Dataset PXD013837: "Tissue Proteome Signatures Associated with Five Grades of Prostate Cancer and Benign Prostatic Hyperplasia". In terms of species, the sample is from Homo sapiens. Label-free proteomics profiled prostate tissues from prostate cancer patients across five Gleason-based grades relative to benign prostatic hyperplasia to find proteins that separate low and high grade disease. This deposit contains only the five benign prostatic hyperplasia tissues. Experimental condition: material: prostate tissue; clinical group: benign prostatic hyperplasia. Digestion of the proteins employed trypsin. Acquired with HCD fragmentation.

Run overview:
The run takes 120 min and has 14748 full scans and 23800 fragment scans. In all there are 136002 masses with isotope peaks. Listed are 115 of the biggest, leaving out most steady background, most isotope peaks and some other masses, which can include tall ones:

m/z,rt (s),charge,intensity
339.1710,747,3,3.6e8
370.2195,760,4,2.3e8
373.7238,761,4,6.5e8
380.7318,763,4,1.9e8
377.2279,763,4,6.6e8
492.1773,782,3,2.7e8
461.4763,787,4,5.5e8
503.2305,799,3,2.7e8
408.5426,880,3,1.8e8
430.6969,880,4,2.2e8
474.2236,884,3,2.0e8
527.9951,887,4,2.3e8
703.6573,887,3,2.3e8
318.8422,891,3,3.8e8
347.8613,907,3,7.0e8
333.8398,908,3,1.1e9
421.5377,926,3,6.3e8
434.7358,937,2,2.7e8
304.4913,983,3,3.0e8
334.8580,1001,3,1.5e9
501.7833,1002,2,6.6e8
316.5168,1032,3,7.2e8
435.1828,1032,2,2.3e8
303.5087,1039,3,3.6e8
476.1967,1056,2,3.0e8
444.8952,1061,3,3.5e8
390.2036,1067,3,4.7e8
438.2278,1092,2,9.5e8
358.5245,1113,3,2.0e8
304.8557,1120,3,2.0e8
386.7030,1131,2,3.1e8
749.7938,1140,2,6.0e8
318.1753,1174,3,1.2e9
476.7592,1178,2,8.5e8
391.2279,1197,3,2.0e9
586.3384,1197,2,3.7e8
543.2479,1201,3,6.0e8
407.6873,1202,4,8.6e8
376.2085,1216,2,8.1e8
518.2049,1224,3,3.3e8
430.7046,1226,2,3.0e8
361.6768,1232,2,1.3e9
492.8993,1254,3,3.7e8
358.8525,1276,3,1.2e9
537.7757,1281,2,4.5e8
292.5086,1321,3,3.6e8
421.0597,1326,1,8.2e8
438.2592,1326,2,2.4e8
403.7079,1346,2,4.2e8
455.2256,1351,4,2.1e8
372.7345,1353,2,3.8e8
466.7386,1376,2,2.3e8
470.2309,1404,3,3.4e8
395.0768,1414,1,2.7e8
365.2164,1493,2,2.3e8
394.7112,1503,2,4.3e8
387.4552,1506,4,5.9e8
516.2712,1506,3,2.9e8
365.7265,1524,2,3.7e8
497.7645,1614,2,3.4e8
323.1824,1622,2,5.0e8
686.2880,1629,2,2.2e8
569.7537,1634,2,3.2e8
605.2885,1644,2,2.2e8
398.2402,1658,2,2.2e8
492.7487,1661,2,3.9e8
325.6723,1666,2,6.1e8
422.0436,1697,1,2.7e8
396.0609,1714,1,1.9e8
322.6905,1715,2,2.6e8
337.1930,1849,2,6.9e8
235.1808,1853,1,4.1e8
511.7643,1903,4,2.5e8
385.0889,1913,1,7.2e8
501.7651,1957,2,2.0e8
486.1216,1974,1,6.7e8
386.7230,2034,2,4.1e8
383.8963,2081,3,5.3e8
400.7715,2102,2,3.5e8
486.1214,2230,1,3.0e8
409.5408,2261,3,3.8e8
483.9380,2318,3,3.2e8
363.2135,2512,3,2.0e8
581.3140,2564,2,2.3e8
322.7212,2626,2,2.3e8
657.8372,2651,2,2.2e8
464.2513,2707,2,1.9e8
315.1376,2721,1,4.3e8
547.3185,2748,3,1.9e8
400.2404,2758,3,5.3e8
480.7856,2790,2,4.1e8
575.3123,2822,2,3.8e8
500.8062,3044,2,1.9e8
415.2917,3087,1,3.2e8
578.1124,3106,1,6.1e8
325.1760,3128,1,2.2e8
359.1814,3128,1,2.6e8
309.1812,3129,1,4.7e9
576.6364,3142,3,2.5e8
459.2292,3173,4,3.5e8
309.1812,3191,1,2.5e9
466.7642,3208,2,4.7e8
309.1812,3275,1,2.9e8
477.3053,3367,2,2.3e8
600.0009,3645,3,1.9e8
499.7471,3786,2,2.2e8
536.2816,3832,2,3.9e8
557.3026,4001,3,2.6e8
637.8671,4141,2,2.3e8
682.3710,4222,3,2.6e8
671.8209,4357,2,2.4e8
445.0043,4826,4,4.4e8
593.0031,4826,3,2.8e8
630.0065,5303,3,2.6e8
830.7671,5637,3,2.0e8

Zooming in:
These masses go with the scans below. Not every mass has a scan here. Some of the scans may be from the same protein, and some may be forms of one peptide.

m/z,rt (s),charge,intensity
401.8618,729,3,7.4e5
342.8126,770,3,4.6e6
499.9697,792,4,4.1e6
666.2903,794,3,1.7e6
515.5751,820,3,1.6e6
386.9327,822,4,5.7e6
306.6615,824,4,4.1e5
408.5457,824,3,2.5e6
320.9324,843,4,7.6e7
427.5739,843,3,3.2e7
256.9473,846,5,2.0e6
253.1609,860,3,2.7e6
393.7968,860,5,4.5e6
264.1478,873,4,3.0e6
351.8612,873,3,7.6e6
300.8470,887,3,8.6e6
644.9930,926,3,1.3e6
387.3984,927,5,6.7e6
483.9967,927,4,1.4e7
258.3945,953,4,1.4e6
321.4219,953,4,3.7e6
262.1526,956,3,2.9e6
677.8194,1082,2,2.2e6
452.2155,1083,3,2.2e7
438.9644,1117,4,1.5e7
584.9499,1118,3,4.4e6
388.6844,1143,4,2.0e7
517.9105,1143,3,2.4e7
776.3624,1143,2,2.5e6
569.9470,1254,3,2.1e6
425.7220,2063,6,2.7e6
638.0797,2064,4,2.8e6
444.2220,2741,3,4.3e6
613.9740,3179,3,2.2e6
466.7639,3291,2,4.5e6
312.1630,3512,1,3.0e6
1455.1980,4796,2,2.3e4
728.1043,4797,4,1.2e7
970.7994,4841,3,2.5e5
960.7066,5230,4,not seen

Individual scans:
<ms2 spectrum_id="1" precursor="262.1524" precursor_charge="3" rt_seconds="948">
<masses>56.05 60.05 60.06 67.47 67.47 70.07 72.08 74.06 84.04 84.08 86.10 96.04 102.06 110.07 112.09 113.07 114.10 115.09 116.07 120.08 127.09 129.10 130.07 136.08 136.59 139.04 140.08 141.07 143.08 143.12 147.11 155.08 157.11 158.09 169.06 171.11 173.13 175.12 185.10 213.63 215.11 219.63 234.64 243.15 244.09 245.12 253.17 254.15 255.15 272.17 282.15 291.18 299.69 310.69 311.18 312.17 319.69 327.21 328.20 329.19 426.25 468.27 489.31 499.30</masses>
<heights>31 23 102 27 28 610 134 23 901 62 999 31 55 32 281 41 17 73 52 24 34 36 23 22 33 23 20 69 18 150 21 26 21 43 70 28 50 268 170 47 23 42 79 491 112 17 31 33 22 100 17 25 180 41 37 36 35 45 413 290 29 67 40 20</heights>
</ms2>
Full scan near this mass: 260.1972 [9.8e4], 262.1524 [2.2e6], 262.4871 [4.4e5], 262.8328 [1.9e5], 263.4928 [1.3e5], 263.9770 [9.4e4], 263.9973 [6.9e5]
Call: EGLRGPR [very high, 99%]
Source protein: Collagen alpha-2(I) chain (COL1A2, P08123)
Explained peaks: 86.10 [imm L/I], 84.04 [imm E-18], 70.07 [imm P], 243.15 [y4^2+], 328.20 [y6^2+], 329.19 [y3], 112.09 [imm R-17], 175.12 [y1], 299.69 [y5^2+], 143.12 [int GL-28], 272.17 [y2], 234.64 [y4-17^2+], 169.06 [b2-18], 468.27 [y4-17], 102.06 [a1], 327.21 [int GLR], 158.09 [y1-17], 219.63 [b4-18^2+], 311.18 [y3-18], 312.17 [y3-17], 319.69 [y6-17^2+], 127.09 [int GP-28], 136.59 [y2^2+], 171.11 [int GL], 155.08 [int GP], 291.18 [y5-17^2+], 255.15 [y2-17], 157.11 [y1-18], 282.15 [b3-18]

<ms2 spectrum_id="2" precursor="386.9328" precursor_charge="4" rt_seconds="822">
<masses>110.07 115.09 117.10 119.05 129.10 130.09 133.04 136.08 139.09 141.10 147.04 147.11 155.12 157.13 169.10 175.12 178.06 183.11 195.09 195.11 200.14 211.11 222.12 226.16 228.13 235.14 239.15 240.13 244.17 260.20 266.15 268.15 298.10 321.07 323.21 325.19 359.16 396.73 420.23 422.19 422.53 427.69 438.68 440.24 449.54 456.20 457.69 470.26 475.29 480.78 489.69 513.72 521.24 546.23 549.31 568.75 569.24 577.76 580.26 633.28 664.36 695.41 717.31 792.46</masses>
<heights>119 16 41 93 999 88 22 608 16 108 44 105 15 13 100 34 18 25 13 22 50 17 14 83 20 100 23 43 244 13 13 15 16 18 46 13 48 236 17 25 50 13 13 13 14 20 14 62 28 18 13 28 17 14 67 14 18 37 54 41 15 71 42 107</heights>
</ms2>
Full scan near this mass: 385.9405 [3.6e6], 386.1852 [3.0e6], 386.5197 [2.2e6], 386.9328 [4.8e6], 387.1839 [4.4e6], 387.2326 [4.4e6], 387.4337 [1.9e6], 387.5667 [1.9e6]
Call: YVQKDGHHC(cam)C(cam)LK [very high, 99%]
Source protein: Four and a half LIM domains protein 1 (FHL1, Q13642)
Explained peaks: 129.10 [y1-18], 136.08 [imm Y], 110.07 [imm H], 147.11 [y1], 235.14 [a2], 130.09 [y1-17], 580.26 [y4], 359.16 [y5^2+], 717.31 [y5], 633.28 [y10-17^2+], 577.76 [y9^2+], 513.72 [y8^2+], 133.04 [imm C(cam)], 456.20 [y7^2+], 569.24 [y9-17^2+], 420.23 [y3], 568.75 [y9-18^2+], 260.20 [y2], 427.69 [y6^2+]

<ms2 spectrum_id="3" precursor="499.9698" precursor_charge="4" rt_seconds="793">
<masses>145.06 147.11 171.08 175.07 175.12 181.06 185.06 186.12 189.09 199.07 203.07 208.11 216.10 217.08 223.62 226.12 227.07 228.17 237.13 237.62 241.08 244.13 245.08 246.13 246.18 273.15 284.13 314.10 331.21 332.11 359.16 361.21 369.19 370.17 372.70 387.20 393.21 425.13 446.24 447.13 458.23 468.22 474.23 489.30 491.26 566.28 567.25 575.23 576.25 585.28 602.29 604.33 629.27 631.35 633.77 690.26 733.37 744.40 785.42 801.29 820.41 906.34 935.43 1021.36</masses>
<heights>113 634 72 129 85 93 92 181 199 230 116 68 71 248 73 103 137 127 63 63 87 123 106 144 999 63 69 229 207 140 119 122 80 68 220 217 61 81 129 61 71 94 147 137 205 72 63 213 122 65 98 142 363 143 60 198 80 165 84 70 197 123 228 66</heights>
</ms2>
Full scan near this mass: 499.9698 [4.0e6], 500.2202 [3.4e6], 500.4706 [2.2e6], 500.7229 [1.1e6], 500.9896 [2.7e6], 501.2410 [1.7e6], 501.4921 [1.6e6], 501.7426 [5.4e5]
Call: SGKNSQEDSEDSEDKDVK [very high, 99%]
Source protein: Nuclear ubiquitous casein and cyclin-dependent kinase substrate 1 (NUCKS1, Q9H1E3)
Explained peaks: 246.18 [y2], 147.11 [y1], 314.10 [int EDS-18], 935.43 [y8], 387.20 [b4], 820.41 [y7], 474.23 [b5], 604.33 [y5], 332.11 [int EDS], 489.30 [y4], 446.24 [a5], 228.17 [y2-18], 361.21 [y3], 576.25 [y10^2+], 359.16 [int DKD], 145.06 [b2], 602.29 [b6], 468.22 [y8^2+], 733.37 [y6], 369.19 [b4-18], 370.17 [b4-17], 237.62 [b5^2+], 567.25 [y10-18^2+], 273.15 [b3], 447.13 [int DSED], 633.77 [y11^2+]

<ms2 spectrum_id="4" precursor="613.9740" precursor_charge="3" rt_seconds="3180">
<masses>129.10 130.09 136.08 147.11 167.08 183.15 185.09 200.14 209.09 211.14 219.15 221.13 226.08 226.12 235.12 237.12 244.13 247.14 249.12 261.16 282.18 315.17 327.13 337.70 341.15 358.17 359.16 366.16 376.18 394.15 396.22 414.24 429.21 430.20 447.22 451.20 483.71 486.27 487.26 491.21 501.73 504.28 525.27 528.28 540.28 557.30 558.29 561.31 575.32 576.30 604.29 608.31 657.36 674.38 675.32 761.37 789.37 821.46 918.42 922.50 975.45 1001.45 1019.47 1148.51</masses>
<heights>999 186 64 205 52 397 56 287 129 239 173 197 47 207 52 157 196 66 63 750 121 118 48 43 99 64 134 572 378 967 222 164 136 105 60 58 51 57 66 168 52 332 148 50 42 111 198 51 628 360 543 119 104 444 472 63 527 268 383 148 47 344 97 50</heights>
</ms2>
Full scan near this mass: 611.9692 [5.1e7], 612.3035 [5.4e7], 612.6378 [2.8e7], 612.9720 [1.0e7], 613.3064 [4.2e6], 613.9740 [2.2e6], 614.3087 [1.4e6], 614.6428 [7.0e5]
Call: C(pyrocam)LHPLANETFVAKDNK [moderate, 70%]
Source protein: Four and a half LIM domains protein 1 (FHL1, Q13642), if the peptide is right
Explained peaks: 129.10 [y1-18], 394.15 [b3], 261.16 [y2], 575.32 [y5], 366.16 [a3], 604.29 [b5], 789.37 [b7], 675.32 [b6], 674.38 [y6], 183.15 [int PL-28], 918.42 [b8], 376.18 [y3], 1001.45 [b9-18], 504.28 [y4], 200.14 [int AK], 821.46 [y7], 211.14 [int PL], 396.22 [int PLAN], 147.11 [y1], 558.29 [y5-17], 221.13 [int TF-28], 244.13 [y2-17], 130.09 [y1-17], 219.15 [int FV-28], 491.21 [b4], 414.24 [int VAKD], 922.50 [y8], 525.27 [int PLANE], 429.21 [int AKDN], 359.16 [y3-17], 282.18 [int PLA], 608.31 [parent-17^3+], 315.17 [int AKD], 557.30 [y5-18], 657.36 [y6-17], 1019.47 [b9], 247.14 [int FV], 487.26 [y4-17], 358.17 [y3-18], 761.37 [a7], 249.12 [int TF], 451.20 [b8-17^2+], 486.27 [y4-18], 235.12 [int HP], 1148.51 [b10-18], 337.70 [y6^2+]

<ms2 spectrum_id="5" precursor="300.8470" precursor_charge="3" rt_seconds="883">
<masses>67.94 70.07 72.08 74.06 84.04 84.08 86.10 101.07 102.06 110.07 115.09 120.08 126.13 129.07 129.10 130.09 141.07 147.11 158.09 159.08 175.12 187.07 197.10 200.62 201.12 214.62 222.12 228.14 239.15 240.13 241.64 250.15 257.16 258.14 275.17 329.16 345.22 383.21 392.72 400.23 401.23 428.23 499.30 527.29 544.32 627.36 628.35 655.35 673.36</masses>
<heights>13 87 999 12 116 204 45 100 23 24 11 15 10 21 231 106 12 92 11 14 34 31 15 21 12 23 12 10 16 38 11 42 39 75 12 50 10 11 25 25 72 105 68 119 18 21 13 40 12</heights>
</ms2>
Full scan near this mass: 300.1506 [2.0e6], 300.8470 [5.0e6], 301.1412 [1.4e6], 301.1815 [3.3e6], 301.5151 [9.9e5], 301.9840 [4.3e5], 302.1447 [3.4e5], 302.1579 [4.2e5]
Call: VGRDVVQK [very high, 99%]
Source protein: Myosin-11 (MYH11, P35749)
Explained peaks: 72.08 [imm V], 129.10 [a2], 84.08 [imm K-17], 527.29 [b5], 84.04 [imm Q-17], 130.09 [y1-17], 428.23 [b4], 101.07 [imm Q], 147.11 [y1], 258.14 [y2-17], 401.23 [y7^2+], 499.30 [a5], 329.16 [int GRD], 257.16 [y2-18], 400.23 [a4], 392.72 [y7-17^2+], 214.62 [b4^2+], 275.17 [y2], 74.06 [y1^2+], 228.14 [int VQ]

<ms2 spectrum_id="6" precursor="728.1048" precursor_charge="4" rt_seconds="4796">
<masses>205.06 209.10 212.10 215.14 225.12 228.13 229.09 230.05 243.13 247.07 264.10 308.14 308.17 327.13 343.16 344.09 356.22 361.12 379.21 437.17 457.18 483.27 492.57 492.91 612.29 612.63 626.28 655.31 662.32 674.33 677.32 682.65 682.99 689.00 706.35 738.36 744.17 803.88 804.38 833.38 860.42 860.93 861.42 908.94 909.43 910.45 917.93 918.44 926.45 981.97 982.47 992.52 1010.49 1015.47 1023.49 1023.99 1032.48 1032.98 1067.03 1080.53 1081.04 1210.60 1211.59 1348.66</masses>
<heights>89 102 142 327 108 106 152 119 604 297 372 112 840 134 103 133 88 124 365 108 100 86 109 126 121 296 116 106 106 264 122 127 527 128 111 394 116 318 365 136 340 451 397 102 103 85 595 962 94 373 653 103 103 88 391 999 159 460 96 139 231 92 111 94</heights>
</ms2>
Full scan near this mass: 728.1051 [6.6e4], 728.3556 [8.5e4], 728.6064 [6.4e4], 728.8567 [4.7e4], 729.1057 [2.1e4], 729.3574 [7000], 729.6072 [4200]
Call: VAHAKEENLSMHQMLDQTLLELNNM [very high, 99%]
Source protein: Isoform 3 of Tropomyosin alpha-1 chain (TPM1, P09493-3) (or a close relative)
Explained peaks: 1023.99 [b18-17^2+], 918.44 [b16^2+ isotope], 308.17 [b3], 982.47 [b17^2+ isotope], 243.13 [int LE], 917.93 [b16^2+], 860.93 [b15^2+ isotope], 861.42 [b8-18], 738.36 [b13^2+], 1023.49 [b18-18^2+], 981.97 [b17^2+], 264.10 [y2], 379.21 [b4], 804.38 [b14^2+ isotope], 860.42 [b15^2+], 215.14 [int TL], 803.88 [b14^2+], 247.07 [y2-17], 674.33 [b12^2+], 1032.48 [b18^2+], 229.09 [int NN], 1080.53 [b19-17^2+], 492.91 [b13^3+ isotope], 361.12 [y3-17], 612.29 [b16^3+], 1211.59 [b11 isotope], 492.57 [b13^3+], 225.12 [int LE-18], 228.13 [int NL], 909.43 [b16-17^2+], 992.52 [b9], 908.94 [b16-18^2+], 209.10 [int AH], 1210.60 [b11], 356.22 [int LLE]

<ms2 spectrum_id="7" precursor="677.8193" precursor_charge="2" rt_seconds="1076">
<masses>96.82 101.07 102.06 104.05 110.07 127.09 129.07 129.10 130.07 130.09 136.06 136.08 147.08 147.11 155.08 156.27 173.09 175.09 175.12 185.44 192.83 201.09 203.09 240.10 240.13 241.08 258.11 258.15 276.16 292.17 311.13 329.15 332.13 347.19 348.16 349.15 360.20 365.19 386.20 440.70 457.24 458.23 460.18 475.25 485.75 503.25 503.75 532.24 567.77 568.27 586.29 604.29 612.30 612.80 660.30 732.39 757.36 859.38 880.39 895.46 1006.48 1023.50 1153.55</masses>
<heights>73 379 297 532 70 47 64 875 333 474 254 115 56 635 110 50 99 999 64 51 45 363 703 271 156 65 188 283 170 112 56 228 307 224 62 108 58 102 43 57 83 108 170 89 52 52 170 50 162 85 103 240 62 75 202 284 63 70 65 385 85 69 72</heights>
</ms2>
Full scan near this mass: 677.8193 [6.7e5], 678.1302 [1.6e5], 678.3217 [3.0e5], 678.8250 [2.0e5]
Call: MAEQYKEQAEK [very high, 99%]
Source protein: Myosin-11 (MYH11, P35749)
Explained peaks: 175.09 [a2], 129.10 [y1-18], 203.09 [b2], 147.11 [y1], 104.05 [imm M], 130.09 [y1-17], 895.46 [y7], 101.07 [imm Q], 201.09 [int AE], 332.13 [b3], 102.06 [imm E], 732.39 [y6], 258.15 [y2-18], 240.10 [int EQ-18], 604.29 [y5], 329.15 [int AEQ], 347.19 [y3], 258.11 [int EQ], 276.16 [y2], 503.75 [y8-17^2+], 460.18 [b4], 567.77 [y9-18^2+], 136.08 [imm Y], 292.17 [int YK], 458.23 [y4-17], 586.29 [y5-18], 173.09 [int AE-28], 475.25 [y4], 568.27 [y9-17^2+], 1006.48 [y8-17], 457.24 [y4-18], 612.80 [y10^2+ isotope], 1023.50 [y8], 880.39 [b7], 612.30 [y10^2+], 440.70 [b7^2+], 311.13 [int AEQ-18], 503.25 [y8-18^2+], 386.20 [int KEQ]

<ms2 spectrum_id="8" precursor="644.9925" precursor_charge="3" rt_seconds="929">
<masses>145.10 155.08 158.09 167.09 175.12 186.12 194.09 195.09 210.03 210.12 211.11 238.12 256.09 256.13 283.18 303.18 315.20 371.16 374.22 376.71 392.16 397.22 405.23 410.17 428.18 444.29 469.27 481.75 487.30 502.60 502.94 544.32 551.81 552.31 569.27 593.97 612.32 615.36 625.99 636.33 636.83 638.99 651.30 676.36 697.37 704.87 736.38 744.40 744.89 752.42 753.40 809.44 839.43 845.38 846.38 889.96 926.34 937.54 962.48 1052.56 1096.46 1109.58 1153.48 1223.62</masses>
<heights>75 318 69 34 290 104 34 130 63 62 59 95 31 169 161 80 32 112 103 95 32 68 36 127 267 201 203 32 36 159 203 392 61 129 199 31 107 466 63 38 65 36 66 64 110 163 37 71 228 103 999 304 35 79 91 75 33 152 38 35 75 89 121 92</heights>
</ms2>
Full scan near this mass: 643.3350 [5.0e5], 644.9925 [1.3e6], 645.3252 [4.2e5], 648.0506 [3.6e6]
Call: GPTGDPGKNGDKGHAGLAGAR [very high, 99%]
Source protein: Collagen alpha-2(I) chain (COL1A2, P08123)
Explained peaks: 753.40 [y16^2+], 615.36 [y7], 544.32 [y6], 155.08 [b2], 809.44 [y9], 175.12 [y1], 428.18 [b5], 744.89 [y16-17^2+], 469.27 [y10^2+], 569.27 [int PGKNGD], 256.13 [b3], 704.87 [y15^2+], 283.18 [int PGK], 937.54 [y10], 195.09 [int GH], 410.17 [b5-18], 371.16 [int PTGD], 612.32 [y13^2+], 186.12 [int GK], 752.42 [y8], 374.22 [y4], 376.71 [y8^2+], 238.12 [b3-18], 1223.62 [y13], 1109.58 [y12], 303.18 [y3], 889.96 [y19^2+], 744.40 [y16-18^2+], 158.09 [y1-17], 397.22 [int PGKN], 651.30 [b14-17^2+], 676.36 [y14^2+], 625.99 [y20^3+], 638.99 [parent-18^3+], 405.23 [y9^2+], 487.30 [y5], 839.43 [y18^2+], 1052.56 [y11], 167.09 [int GH-28]

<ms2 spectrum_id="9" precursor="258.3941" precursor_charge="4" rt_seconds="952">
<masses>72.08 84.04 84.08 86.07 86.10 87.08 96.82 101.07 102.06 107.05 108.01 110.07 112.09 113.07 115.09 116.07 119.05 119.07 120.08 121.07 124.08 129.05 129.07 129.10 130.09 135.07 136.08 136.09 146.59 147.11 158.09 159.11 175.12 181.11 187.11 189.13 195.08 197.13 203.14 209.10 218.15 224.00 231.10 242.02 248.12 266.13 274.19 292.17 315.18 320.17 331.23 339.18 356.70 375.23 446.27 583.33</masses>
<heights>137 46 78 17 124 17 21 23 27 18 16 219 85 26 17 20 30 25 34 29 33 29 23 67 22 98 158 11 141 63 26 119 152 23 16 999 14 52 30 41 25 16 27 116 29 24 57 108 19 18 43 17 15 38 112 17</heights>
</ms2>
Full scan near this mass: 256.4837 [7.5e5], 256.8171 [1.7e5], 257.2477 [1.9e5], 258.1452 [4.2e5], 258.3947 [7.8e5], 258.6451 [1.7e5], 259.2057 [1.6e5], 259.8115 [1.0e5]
Call: RYGAHASLR [very high, 99%]
Source protein: Olfactomedin-like protein 3 (OLFML3, Q9NRN5)
Explained peaks: 110.07 [imm H], 136.08 [imm Y], 175.12 [y1], 86.10 [imm L/I], 446.27 [y4], 292.17 [y5^2+], 112.09 [imm R-17], 375.23 [y3], 158.09 [y1-17], 266.13 [int GAH], 320.17 [b2], 583.33 [y5]

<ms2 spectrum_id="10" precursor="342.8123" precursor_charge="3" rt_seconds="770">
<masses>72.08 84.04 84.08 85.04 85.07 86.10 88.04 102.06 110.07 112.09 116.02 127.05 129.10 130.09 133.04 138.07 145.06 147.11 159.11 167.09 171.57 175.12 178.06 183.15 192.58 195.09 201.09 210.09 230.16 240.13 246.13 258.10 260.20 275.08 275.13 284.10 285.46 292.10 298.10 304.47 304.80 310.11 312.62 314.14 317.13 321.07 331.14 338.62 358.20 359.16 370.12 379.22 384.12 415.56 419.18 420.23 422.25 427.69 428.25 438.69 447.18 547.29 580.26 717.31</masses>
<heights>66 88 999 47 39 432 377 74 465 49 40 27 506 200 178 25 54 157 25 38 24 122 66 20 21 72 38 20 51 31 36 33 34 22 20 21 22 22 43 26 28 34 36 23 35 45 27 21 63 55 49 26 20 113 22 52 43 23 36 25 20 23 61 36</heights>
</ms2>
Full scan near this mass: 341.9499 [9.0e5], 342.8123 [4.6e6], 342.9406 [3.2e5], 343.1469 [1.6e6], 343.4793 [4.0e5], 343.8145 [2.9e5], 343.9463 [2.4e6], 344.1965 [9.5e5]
Relative to scan 2, this peptide measures about 518.29 Da lighter. The peaks in common include scan 2's y1, y2, y3, y4, y5, y5^2+ and y6^2+.
Call: DGHHC(cam)C(cam)LK [very high, 99%]
Source protein: Four and a half LIM domains protein 1 (FHL1, Q13642)
Explained peaks: 84.08 [imm K-17], 129.10 [y1-18], 110.07 [imm H], 86.10 [imm L/I], 88.04 [a1], 130.09 [y1-17], 133.04 [imm C(cam)], 147.11 [y1], 580.26 [y4], 359.16 [y5^2+], 145.06 [a2], 420.23 [y3], 717.31 [y5], 260.20 [y2], 310.11 [b3], 304.80 [y7^3+ isotope], 304.47 [y7^3+], 427.69 [y6^2+], 419.18 [y6-17^2+], 285.46 [y6^3+], 292.10 [b3-18], 384.12 [b6^2+], 447.18 [b4]

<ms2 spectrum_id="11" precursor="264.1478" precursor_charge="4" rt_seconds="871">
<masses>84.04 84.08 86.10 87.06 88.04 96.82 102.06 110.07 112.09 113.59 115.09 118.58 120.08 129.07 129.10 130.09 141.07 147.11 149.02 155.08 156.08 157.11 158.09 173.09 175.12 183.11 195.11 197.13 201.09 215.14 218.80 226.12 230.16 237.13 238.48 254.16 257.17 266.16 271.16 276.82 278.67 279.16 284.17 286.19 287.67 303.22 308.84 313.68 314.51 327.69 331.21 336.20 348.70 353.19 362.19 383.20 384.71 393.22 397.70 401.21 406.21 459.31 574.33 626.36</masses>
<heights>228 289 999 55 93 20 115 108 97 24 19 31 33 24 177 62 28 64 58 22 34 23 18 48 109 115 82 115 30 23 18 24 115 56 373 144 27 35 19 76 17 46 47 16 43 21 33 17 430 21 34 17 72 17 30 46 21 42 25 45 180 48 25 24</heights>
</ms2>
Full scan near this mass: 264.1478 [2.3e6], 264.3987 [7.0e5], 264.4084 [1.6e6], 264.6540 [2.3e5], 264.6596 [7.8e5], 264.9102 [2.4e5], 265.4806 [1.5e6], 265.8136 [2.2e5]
Call: AELNDKVHK [high, 95%]
Source protein: Myosin-11 (MYH11, P35749)
Explained peaks: 86.10 [imm L/I], 84.08 [imm K-17], 84.04 [imm E-18], 129.10 [y1-18], 102.06 [imm E], 110.07 [imm H], 88.04 [imm D], 147.11 [y1], 130.09 [y1-17], 87.06 [imm N], 173.09 [a2], 284.17 [y2], 266.16 [y2-18], 201.09 [b2], 362.19 [y6-17^2+], 626.36 [y5], 313.68 [y5^2+]

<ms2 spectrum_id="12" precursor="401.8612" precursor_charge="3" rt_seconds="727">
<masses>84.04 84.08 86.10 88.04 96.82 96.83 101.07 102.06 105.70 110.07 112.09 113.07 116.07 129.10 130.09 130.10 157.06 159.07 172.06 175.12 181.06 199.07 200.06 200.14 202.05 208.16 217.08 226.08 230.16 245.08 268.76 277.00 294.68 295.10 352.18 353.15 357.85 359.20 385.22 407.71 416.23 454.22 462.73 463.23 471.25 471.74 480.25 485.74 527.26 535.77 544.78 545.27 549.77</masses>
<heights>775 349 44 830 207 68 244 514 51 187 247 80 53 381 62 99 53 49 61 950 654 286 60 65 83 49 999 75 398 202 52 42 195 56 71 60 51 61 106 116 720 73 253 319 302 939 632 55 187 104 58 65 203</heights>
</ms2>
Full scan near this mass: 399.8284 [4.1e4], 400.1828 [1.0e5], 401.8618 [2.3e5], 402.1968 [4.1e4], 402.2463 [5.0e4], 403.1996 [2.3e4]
Call: DEQNEEKRR [very high, 99%]
Source protein: Myosin-11 (MYH11, P35749)
Explained peaks: 217.08 [a2], 175.12 [y1], 471.74 [y7-17^2+], 88.04 [a1], 84.04 [imm E-18], 416.23 [y6^2+], 480.25 [y7^2+], 102.06 [imm E], 230.16 [y3^2+], 84.08 [imm K-17], 471.25 [y7-18^2+], 112.09 [imm R-17], 101.07 [imm Q], 245.08 [b2], 294.68 [y4^2+], 407.71 [y6-17^2+], 535.77 [y8-18^2+], 359.20 [y5^2+], 544.78 [y8^2+]

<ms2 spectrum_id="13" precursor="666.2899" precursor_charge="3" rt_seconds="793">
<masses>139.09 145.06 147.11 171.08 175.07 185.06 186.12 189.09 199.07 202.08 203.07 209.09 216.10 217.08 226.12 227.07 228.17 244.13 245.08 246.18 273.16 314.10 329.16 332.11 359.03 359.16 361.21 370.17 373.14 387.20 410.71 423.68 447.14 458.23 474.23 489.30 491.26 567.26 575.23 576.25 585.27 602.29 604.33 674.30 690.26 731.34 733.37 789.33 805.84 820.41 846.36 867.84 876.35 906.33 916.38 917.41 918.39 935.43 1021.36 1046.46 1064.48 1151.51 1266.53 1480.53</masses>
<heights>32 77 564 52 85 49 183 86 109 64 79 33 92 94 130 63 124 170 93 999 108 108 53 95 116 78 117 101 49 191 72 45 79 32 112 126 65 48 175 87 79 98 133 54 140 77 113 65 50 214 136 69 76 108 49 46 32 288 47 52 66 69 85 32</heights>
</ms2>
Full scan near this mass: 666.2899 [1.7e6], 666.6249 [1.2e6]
Same neutral mass as scan 3, in a different charge state and at about the same time. Recurring here: that scan's y1, y2, y3, y4, y5, y6, y7 and y8.
Call: SGKNSQEDSEDSEDKDVK [very high, 99%]
Source protein: Nuclear ubiquitous casein and cyclin-dependent kinase substrate 1 (NUCKS1, Q9H1E3)
Explained peaks: 246.18 [y2], 147.11 [y1], 935.43 [y8], 820.41 [y7], 387.20 [b4], 186.12 [int GK], 244.13 [int DK], 846.36 [b8], 604.33 [y5], 489.30 [y4], 228.17 [y2-18], 361.21 [y3], 733.37 [y6], 474.23 [b5], 199.07 [int SE-18], 314.10 [int EDS-18], 273.16 [b3], 370.17 [b4-17], 602.29 [b6], 332.11 [int EDS], 217.08 [int SE], 245.08 [int ED], 216.10 [int SQ], 189.09 [int SE-28], 175.07 [int DS-28], 1266.53 [y11], 585.27 [b6-17], 203.07 [int DS], 447.14 [int DSED], 359.16 [int DKD], 731.34 [b7], 145.06 [b2], 876.35 [b16^2+], 410.71 [y7^2+], 867.84 [b16-17^2+], 1151.51 [y10], 1064.48 [y9], 202.08 [int NS], 227.07 [int ED-18], 1046.46 [y9-18], 805.84 [y14^2+], 185.06 [int DS-18], 373.14 [int QED], 567.26 [y10-18^2+], 917.41 [y8-18], 423.68 [b8^2+], 458.23 [int DKDV]

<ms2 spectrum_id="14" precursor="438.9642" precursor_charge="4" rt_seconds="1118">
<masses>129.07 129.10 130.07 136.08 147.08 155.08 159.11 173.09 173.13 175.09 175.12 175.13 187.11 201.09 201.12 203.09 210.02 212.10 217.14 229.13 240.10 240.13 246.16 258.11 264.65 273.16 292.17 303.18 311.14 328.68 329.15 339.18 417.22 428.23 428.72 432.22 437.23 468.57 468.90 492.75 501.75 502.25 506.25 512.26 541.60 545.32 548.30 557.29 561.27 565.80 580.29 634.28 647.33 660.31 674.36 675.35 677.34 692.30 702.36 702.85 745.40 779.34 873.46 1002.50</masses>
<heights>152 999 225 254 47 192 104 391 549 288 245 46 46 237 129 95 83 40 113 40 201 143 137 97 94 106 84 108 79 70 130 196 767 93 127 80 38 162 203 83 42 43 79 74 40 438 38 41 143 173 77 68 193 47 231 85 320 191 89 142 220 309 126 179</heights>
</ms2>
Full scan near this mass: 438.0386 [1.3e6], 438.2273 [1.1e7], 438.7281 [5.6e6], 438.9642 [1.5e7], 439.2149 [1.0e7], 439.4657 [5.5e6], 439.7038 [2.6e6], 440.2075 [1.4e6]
Against scan 7, this peptide measures about 398.20 Da heavier. The peaks in common include that scan's b2. Moved by the same mass: that scan's y1 to 545.32 (y5 here), y2 to 674.36 (y6 here), y3 to 745.40 (y7 here), y4 to 873.46 (y8 here), y5 to 1002.50 (y9 here).
Call: MAEQYKEQAEKGNAR [very high, 99%]
Source protein: Myosin-11 (MYH11, P35749)
Explained peaks: 417.22 [y4], 545.32 [y5], 173.09 [int AE-28], 175.09 [a2], 136.08 [imm Y], 175.12 [y1], 201.09 [int AE], 674.36 [y6], 745.40 [y7], 240.10 [int EQ-18], 647.33 [y11^2+], 1002.50 [y9], 565.80 [y10^2+], 702.85 [y12-17^2+], 246.16 [y2], 329.15 [int AEQ], 428.72 [y8-17^2+], 873.46 [y8], 273.16 [y5^2+], 258.11 [int EQ], 203.09 [b2], 264.65 [y5-17^2+], 428.23 [y8-18^2+], 702.36 [y12-18^2+], 292.17 [int YK], 492.75 [y9-18^2+], 311.14 [int AEQ-18], 328.68 [y6-18^2+], 660.31 [b11-17^2+], 502.25 [y9^2+ isotope], 501.75 [y9^2+], 229.13 [y2-17], 437.23 [y8^2+]

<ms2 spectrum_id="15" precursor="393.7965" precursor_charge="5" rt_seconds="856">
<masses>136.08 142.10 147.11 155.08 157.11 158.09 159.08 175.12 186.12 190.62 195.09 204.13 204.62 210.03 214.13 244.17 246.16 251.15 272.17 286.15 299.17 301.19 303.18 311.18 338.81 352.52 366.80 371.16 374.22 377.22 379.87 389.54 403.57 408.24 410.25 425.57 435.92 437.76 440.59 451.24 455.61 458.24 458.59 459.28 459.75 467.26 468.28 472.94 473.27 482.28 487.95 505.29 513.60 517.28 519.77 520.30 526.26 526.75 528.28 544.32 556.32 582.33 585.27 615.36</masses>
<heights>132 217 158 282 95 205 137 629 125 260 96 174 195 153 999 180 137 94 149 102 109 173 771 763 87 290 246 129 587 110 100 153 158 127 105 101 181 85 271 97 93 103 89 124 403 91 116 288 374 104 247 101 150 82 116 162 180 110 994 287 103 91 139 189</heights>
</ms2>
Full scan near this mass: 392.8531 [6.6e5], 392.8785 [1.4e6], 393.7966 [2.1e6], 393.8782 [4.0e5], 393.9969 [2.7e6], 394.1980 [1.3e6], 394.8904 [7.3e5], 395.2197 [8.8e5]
Call: no peptide assigned

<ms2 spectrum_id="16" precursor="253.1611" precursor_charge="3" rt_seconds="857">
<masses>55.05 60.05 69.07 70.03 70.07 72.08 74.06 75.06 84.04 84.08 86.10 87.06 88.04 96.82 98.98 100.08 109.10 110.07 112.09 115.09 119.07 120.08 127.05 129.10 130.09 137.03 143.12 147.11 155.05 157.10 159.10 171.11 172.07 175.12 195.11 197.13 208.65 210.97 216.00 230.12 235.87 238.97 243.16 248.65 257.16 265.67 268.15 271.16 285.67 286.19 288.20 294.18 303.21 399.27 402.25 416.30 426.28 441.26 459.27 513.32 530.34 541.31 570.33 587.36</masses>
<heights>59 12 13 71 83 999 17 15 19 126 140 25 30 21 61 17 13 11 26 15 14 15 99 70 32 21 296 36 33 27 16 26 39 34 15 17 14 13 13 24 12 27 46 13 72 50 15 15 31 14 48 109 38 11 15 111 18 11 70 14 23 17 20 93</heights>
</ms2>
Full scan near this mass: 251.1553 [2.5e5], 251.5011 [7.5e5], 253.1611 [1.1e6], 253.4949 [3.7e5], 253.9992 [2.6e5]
Call: AVGNLRK [high, 95%]
Source protein: Serotransferrin (TF, P02787)
Explained peaks: 72.08 [imm V], 143.12 [a2], 86.10 [imm L/I], 84.08 [imm K-17], 416.30 [y3], 294.18 [y5^2+], 587.36 [y5], 257.16 [y4-17^2+], 129.10 [y1-18], 265.67 [y4^2+], 172.07 [int GN], 303.21 [y2], 147.11 [y1], 130.09 [y1-17], 285.67 [y5-17^2+], 157.10 [int VG], 171.11 [b2], 112.09 [imm R-17], 87.06 [imm N], 530.34 [y4], 570.33 [y5-17], 74.06 [y1^2+], 513.32 [y4-17], 286.19 [y2-17], 208.65 [y3^2+], 399.27 [y3-17], 441.26 [int GNLR]

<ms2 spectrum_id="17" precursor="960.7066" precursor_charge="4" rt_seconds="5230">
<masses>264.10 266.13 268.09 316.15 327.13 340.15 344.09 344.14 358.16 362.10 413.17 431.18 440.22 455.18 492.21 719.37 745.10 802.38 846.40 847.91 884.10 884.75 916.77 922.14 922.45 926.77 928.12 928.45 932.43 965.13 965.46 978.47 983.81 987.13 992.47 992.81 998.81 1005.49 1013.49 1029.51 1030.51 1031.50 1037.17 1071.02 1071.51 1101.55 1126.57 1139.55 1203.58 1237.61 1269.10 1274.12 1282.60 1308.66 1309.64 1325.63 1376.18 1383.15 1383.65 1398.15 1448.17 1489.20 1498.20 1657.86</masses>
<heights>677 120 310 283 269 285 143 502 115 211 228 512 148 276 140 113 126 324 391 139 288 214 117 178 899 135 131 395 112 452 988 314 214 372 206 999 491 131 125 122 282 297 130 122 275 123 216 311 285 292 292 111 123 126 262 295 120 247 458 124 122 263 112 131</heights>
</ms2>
Relative to scan 6, the neutral mass is about 930.41 Da heavier. Shared peaks include that scan's y2. Shifted by that mass, divided by the ion's charge: that scan's b12^2+ to 1139.55 (b20^2+ here), b13^2+ to 1203.58 (b21^2+ here), b14^2+ to 1269.10 (b22^2+ here), b15^2+ to 1325.63 (b23^2+ here), b16^2+ to 1383.15 (b24^2+ here).
Call: SIDDLEEKVAHAKEEN(deam)LSMHQMLDQTLLELNNM [low, 60%]
Source protein: Isoform 3 of Tropomyosin alpha-1 chain (TPM1, P09493-3) (or a close relative), if the peptide is right
Explained peaks: 965.46 [b25^3+ isotope], 922.45 [b24^3+], 264.10 [y2], 431.18 [b4], 998.81 [b26^3+], 1383.65 [b24^2+ isotope], 965.13 [b25^3+], 846.40 [b22^3+], 1139.55 [b20^2+], 1325.63 [b23^2+], 1269.10 [b22^2+], 1237.61 [b11], 884.10 [b23^3+], 340.15 [int DLE-18], 1203.58 [b21^2+], 316.15 [b3], 1489.20 [b26-17^2+], 1383.15 [b24^2+], 413.17 [b4-18], 847.91 [b15^2+], 1005.49 [b18^2+], 1308.66 [b12], 1013.49 [y26^3+], 1071.02 [b19^2+], 1029.51 [b9], 266.13 [int HQ], 358.16 [int DLE]

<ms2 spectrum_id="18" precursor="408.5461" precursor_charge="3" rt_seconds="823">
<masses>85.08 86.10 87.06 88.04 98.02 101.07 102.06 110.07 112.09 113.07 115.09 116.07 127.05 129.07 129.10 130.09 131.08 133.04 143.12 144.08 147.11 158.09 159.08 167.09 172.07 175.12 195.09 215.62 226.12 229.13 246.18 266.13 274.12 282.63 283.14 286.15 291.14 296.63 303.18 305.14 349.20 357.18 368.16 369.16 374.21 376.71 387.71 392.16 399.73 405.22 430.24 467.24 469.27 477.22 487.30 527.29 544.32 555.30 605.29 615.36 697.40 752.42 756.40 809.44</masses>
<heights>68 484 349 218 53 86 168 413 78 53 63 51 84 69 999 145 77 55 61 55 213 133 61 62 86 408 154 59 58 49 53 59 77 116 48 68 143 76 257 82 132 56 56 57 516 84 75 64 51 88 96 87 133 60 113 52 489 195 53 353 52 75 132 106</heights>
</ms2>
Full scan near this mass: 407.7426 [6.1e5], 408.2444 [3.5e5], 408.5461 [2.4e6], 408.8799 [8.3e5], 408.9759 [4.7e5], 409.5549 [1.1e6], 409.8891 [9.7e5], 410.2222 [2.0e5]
Relative to scan 8, the neutral mass is about 709.34 Da lighter. Shared peaks include scan 8's y5, y6, y7, y8, y8^2+, y9, y9^2+ and y10^2+.
Call: NGDKGHAGLAGAR [very high, 99%]
Source protein: Collagen alpha-2(I) chain (COL1A2, P08123)
Explained peaks: 374.21 [y4], 544.32 [y6], 86.10 [imm L/I], 110.07 [imm H], 175.12 [y1], 615.36 [y7], 87.06 [a1], 303.18 [y3], 88.04 [imm D], 555.30 [y12^2+], 195.09 [int GH], 469.27 [y10^2+], 158.09 [y1-17], 487.30 [y5], 809.44 [y9], 405.22 [y9^2+], 101.07 [int AG-28], 172.07 [b2], 376.71 [y8^2+], 305.14 [b6^2+], 112.09 [imm R-17], 296.63 [b6-17^2+], 752.42 [y8], 129.07 [int AG], 286.15 [y3-17], 167.09 [int GH-28], 266.13 [int GHA], 144.08 [a2], 229.13 [y2-17]

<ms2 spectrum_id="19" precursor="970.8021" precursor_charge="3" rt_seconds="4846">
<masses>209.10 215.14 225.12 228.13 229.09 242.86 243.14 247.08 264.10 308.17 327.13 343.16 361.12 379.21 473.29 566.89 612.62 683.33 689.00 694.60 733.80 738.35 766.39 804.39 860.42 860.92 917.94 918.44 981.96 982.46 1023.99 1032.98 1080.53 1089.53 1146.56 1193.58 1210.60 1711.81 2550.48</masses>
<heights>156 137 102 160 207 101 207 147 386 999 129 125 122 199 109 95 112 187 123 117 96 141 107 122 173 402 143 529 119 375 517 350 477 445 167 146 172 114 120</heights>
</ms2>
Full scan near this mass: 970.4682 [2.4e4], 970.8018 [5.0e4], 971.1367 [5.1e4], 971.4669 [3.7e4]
Compared with scan 6, this peptide measures about 0.99 Da heavier. Shared peaks include that scan's b3, b4, b11, b13^2+, b15^2+, b16^2+ and y2. Shifted by that mass, divided by the ion's charge: scan 6's b17^2+ to 982.46, b18^2+ to 1032.98.
Call: VAHAKEENLSMHQMLDQ(deam)TLLELNNM [low, 50%]; or VAHAKEEN(deam)LSMHQMLDQTLLELNNM [very low, 15%]; or VAHAKEENLSMHQMLDQTLLELNNM isolated at M+1 [very low, 10%]; or VAHAKEENLSMHQ(deam)MLDQTLLELNNM [very low, 5%]
Source protein: Isoform 3 of Tropomyosin alpha-1 chain (TPM1, P09493-3) (or a close relative)
Explained peaks (first sequence): 308.17 [b3], 1023.99 [b18-18^2+], 1080.53 [b19-18^2+], 1089.53 [b19^2+], 264.10 [y2], 982.46 [b17^2+], 1032.98 [b18^2+], 243.14 [int LE], 229.09 [int NN], 379.21 [b4], 860.42 [b15^2+], 1210.60 [b11], 228.13 [int NL], 209.10 [int AH], 247.08 [y2-17], 1193.58 [b11-17], 917.94 [b16^2+], 738.35 [b13^2+], 215.14 [int TL], 361.12 [y3-17], 225.12 [int LE-18]

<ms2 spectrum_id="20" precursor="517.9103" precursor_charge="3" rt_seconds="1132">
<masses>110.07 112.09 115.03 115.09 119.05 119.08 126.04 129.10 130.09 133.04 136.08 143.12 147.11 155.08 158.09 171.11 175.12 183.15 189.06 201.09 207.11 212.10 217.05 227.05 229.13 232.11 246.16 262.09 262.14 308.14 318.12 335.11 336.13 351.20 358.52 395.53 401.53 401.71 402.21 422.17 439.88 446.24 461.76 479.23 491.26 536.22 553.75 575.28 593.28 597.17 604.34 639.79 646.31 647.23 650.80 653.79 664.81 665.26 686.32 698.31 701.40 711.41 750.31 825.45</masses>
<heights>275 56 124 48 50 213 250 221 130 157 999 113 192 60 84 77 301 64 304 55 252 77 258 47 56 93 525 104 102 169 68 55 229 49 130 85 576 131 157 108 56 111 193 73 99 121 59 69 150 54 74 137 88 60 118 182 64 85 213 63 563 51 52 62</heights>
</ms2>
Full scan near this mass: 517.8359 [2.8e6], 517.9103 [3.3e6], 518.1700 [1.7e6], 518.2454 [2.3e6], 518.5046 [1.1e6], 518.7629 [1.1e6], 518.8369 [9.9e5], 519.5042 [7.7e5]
Call: YADERDRAEAEAR [very high, 99%]
Source protein: Myosin-11 (MYH11, P35749)
Explained peaks: 136.08 [imm Y], 401.53 [y10^3+], 246.16 [y2], 175.12 [y1], 207.11 [a2], 686.32 [y12-17^2+], 653.79 [b11^2+], 593.28 [y10-17^2+], 401.71 [y7^2+], 650.80 [y11-17^2+], 446.24 [y4], 646.31 [y6], 158.09 [y1-17], 575.28 [y5], 553.75 [b9^2+], 229.13 [y2-17], 439.88 [y11^3+], 112.09 [imm R-17], 750.31 [b6]

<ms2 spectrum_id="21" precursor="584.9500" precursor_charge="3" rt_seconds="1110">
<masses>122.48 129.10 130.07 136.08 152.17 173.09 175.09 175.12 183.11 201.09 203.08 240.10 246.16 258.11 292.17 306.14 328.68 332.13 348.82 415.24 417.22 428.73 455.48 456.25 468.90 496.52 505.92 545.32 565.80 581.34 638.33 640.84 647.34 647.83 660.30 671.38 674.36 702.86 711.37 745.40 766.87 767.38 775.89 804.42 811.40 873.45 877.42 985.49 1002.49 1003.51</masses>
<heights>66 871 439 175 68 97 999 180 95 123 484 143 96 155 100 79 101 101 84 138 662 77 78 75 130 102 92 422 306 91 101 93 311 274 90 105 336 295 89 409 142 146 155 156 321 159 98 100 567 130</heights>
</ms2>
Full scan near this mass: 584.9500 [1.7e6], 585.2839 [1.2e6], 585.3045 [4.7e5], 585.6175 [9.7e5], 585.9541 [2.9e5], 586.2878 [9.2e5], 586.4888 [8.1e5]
The same neutral mass as scan 14, at another charge and at about the same time. The peaks in common include scan 14's y4, y5, y6, y7, y8, y9, y10^2+ and y11^2+.
Call: MAEQYKEQAEKGNAR [very high, 99%]
Source protein: Myosin-11 (MYH11, P35749)
Explained peaks: 175.09 [a2], 417.22 [y4], 1002.49 [y9], 203.08 [b2], 545.32 [y5], 745.40 [y7], 674.36 [y6], 811.40 [y14^2+], 647.34 [y11^2+], 565.80 [y10^2+], 702.86 [y12-17^2+], 175.12 [y1], 136.08 [imm Y], 873.45 [y8], 258.11 [int EQ], 775.89 [y13^2+], 767.38 [y13-17^2+], 240.10 [int EQ-18], 766.87 [y13-18^2+], 201.09 [int AE], 638.33 [y11-18^2+], 332.13 [b3], 328.68 [y6-18^2+], 292.17 [int YK], 985.49 [y9-17], 173.09 [int AE-28], 246.16 [y2], 660.30 [b11-17^2+], 711.37 [y12^2+], 428.73 [y8-17^2+]

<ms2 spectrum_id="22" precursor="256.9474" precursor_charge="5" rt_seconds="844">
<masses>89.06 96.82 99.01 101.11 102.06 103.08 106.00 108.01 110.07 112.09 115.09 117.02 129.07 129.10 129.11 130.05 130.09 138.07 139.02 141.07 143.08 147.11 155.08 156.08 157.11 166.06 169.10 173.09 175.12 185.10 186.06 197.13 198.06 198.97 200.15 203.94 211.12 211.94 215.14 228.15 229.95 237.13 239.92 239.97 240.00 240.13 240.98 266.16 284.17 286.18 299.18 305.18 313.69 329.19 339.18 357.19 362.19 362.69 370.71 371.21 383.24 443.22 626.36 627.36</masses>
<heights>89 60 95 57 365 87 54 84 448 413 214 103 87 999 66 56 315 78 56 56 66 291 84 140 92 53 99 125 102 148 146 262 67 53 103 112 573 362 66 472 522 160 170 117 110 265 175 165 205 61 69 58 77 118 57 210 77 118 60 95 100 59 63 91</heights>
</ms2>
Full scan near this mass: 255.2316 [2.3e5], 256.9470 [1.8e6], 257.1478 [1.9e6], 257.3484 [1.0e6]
Against scan 11, the neutral mass is about 227.14 Da heavier. The peaks in common include scan 11's y1, y2 and y5^2+.
Call: ARAELNDKVHK [very high, 99%]
Source protein: Myosin-11 (MYH11, P35749)
Explained peaks: 129.10 [y1-18], 211.12 [b2-17], 228.15 [b2], 110.07 [imm H], 112.09 [imm R-17], 102.06 [imm E], 130.09 [y1-17], 147.11 [y1], 357.19 [int RAE], 284.17 [y2], 266.16 [y2-18], 200.15 [a2], 383.24 [y3], 362.19 [y6-17^2+], 313.69 [y5^2+], 299.18 [b3], 129.11 [imm R], 370.71 [y6^2+], 101.11 [imm K], 339.18 [int RAE-18]

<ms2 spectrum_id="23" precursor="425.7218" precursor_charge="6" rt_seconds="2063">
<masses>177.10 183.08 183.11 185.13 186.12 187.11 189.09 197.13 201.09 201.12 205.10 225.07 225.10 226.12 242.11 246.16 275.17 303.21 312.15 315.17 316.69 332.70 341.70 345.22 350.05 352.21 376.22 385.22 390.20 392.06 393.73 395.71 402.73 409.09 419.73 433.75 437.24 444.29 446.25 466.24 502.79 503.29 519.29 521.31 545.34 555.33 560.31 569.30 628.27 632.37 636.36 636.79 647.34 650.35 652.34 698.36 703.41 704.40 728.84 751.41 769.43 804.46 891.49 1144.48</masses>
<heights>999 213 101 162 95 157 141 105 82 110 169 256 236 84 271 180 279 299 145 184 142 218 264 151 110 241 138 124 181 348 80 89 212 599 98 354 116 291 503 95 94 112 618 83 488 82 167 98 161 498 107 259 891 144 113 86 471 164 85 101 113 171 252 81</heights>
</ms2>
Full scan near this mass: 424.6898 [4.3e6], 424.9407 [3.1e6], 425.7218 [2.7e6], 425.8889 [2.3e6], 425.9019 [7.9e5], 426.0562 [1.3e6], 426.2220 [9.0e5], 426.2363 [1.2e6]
Call: KPVDEYKDC(cam)HLAQVPSHTVVAR [high, 90%]
Source protein: Serotransferrin (TF, P02787)
Explained peaks: 545.34 [y5], 433.75 [y8^2+], 444.29 [y4], 341.70 [y6^2+], 636.79 [b10^2+], 332.70 [y6-18^2+], 246.16 [y2], 628.27 [b10-17^2+], 345.22 [y3], 312.15 [int PVD], 376.22 [y7-18^2+], 385.22 [y7^2+], 769.43 [y7], 569.30 [b5], 728.84 [b12^2+]

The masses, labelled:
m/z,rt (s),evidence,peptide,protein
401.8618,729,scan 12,DEQNEEKRR,MYH11
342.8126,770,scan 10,DGHHC(cam)C(cam)LK,FHL1
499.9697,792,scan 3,SGKNSQEDSEDSEDKDVK,NUCKS1
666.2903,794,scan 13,SGKNSQEDSEDSEDKDVK,NUCKS1
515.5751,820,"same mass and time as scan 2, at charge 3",YVQKDGHHC(cam)C(cam)LK,FHL1
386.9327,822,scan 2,YVQKDGHHC(cam)C(cam)LK,FHL1
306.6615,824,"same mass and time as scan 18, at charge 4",NGDKGHAGLAGAR,COL1A2
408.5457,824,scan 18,NGDKGHAGLAGAR,COL1A2
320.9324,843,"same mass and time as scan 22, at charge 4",ARAELNDKVHK,MYH11
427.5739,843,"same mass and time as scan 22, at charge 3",ARAELNDKVHK,MYH11
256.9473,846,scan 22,ARAELNDKVHK,MYH11
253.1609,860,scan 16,AVGNLRK,TF
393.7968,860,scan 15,not assigned,-
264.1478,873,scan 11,AELNDKVHK,MYH11
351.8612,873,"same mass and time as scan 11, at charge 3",AELNDKVHK,MYH11
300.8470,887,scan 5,VGRDVVQK,MYH11
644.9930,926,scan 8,GPTGDPGKNGDKGHAGLAGAR,COL1A2
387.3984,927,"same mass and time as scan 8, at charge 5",GPTGDPGKNGDKGHAGLAGAR,COL1A2
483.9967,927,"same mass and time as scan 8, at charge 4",GPTGDPGKNGDKGHAGLAGAR,COL1A2
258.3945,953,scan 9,RYGAHASLR,OLFML3
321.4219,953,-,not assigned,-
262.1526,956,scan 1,EGLRGPR,COL1A2
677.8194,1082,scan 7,MAEQYKEQAEK,MYH11
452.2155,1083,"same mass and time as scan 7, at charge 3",MAEQYKEQAEK,MYH11
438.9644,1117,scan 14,MAEQYKEQAEKGNAR,MYH11
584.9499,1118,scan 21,MAEQYKEQAEKGNAR,MYH11
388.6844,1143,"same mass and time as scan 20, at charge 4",YADERDRAEAEAR,MYH11
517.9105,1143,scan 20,YADERDRAEAEAR,MYH11
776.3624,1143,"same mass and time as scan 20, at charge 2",YADERDRAEAEAR,MYH11
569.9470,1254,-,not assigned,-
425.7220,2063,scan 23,KPVDEYKDC(cam)HLAQVPSHTVVAR,TF
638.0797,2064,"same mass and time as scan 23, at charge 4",KPVDEYKDC(cam)HLAQVPSHTVVAR,TF
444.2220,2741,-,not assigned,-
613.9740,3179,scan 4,C(pyrocam)LHPLANETFVAKDNK (uncertain),"FHL1, if the peptide is right"
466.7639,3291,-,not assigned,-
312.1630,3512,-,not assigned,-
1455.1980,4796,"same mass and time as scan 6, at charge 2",VAHAKEENLSMHQMLDQTLLELNNM,TPM1 (or a close relative)
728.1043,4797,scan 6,VAHAKEENLSMHQMLDQTLLELNNM,TPM1 (or a close relative)
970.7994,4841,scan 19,VAHAKEENLSMHQMLDQ(deam)TLLELNNM (modification uncertain),TPM1 (or a close relative)
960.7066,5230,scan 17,SIDDLEEKVAHAKEEN(deam)LSMHQMLDQTLLELNNM (uncertain),"TPM1 (or a close relative), if the peptide is right"

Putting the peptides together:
- Scans 1, 8 and 18: 3 peptides of Collagen alpha-2(I) chain (COL1A2, P08123). These scans cover residues 499-519 and 816-822 of its 1366 residues.
- Scans 2 and 10: 2 peptides of Four and a half LIM domains protein 1 (FHL1, Q13642). These scans cover residues 19-30 of its 323 residues. Scan 4 may belong here too.
- Scans 5, 7, 11, 12, 14, 20, 21 and 22: 7 peptides of Myosin-11 (MYH11, P35749). These scans cover residues 403-410, 1274-1284, 1467-1479, 1584-1592 and 1864-1878 of its 1972 residues.
- Scans 16 and 23: 2 peptides of Serotransferrin (TF, P02787). These scans cover residues 252-273 and 677-683 of its 698 residues.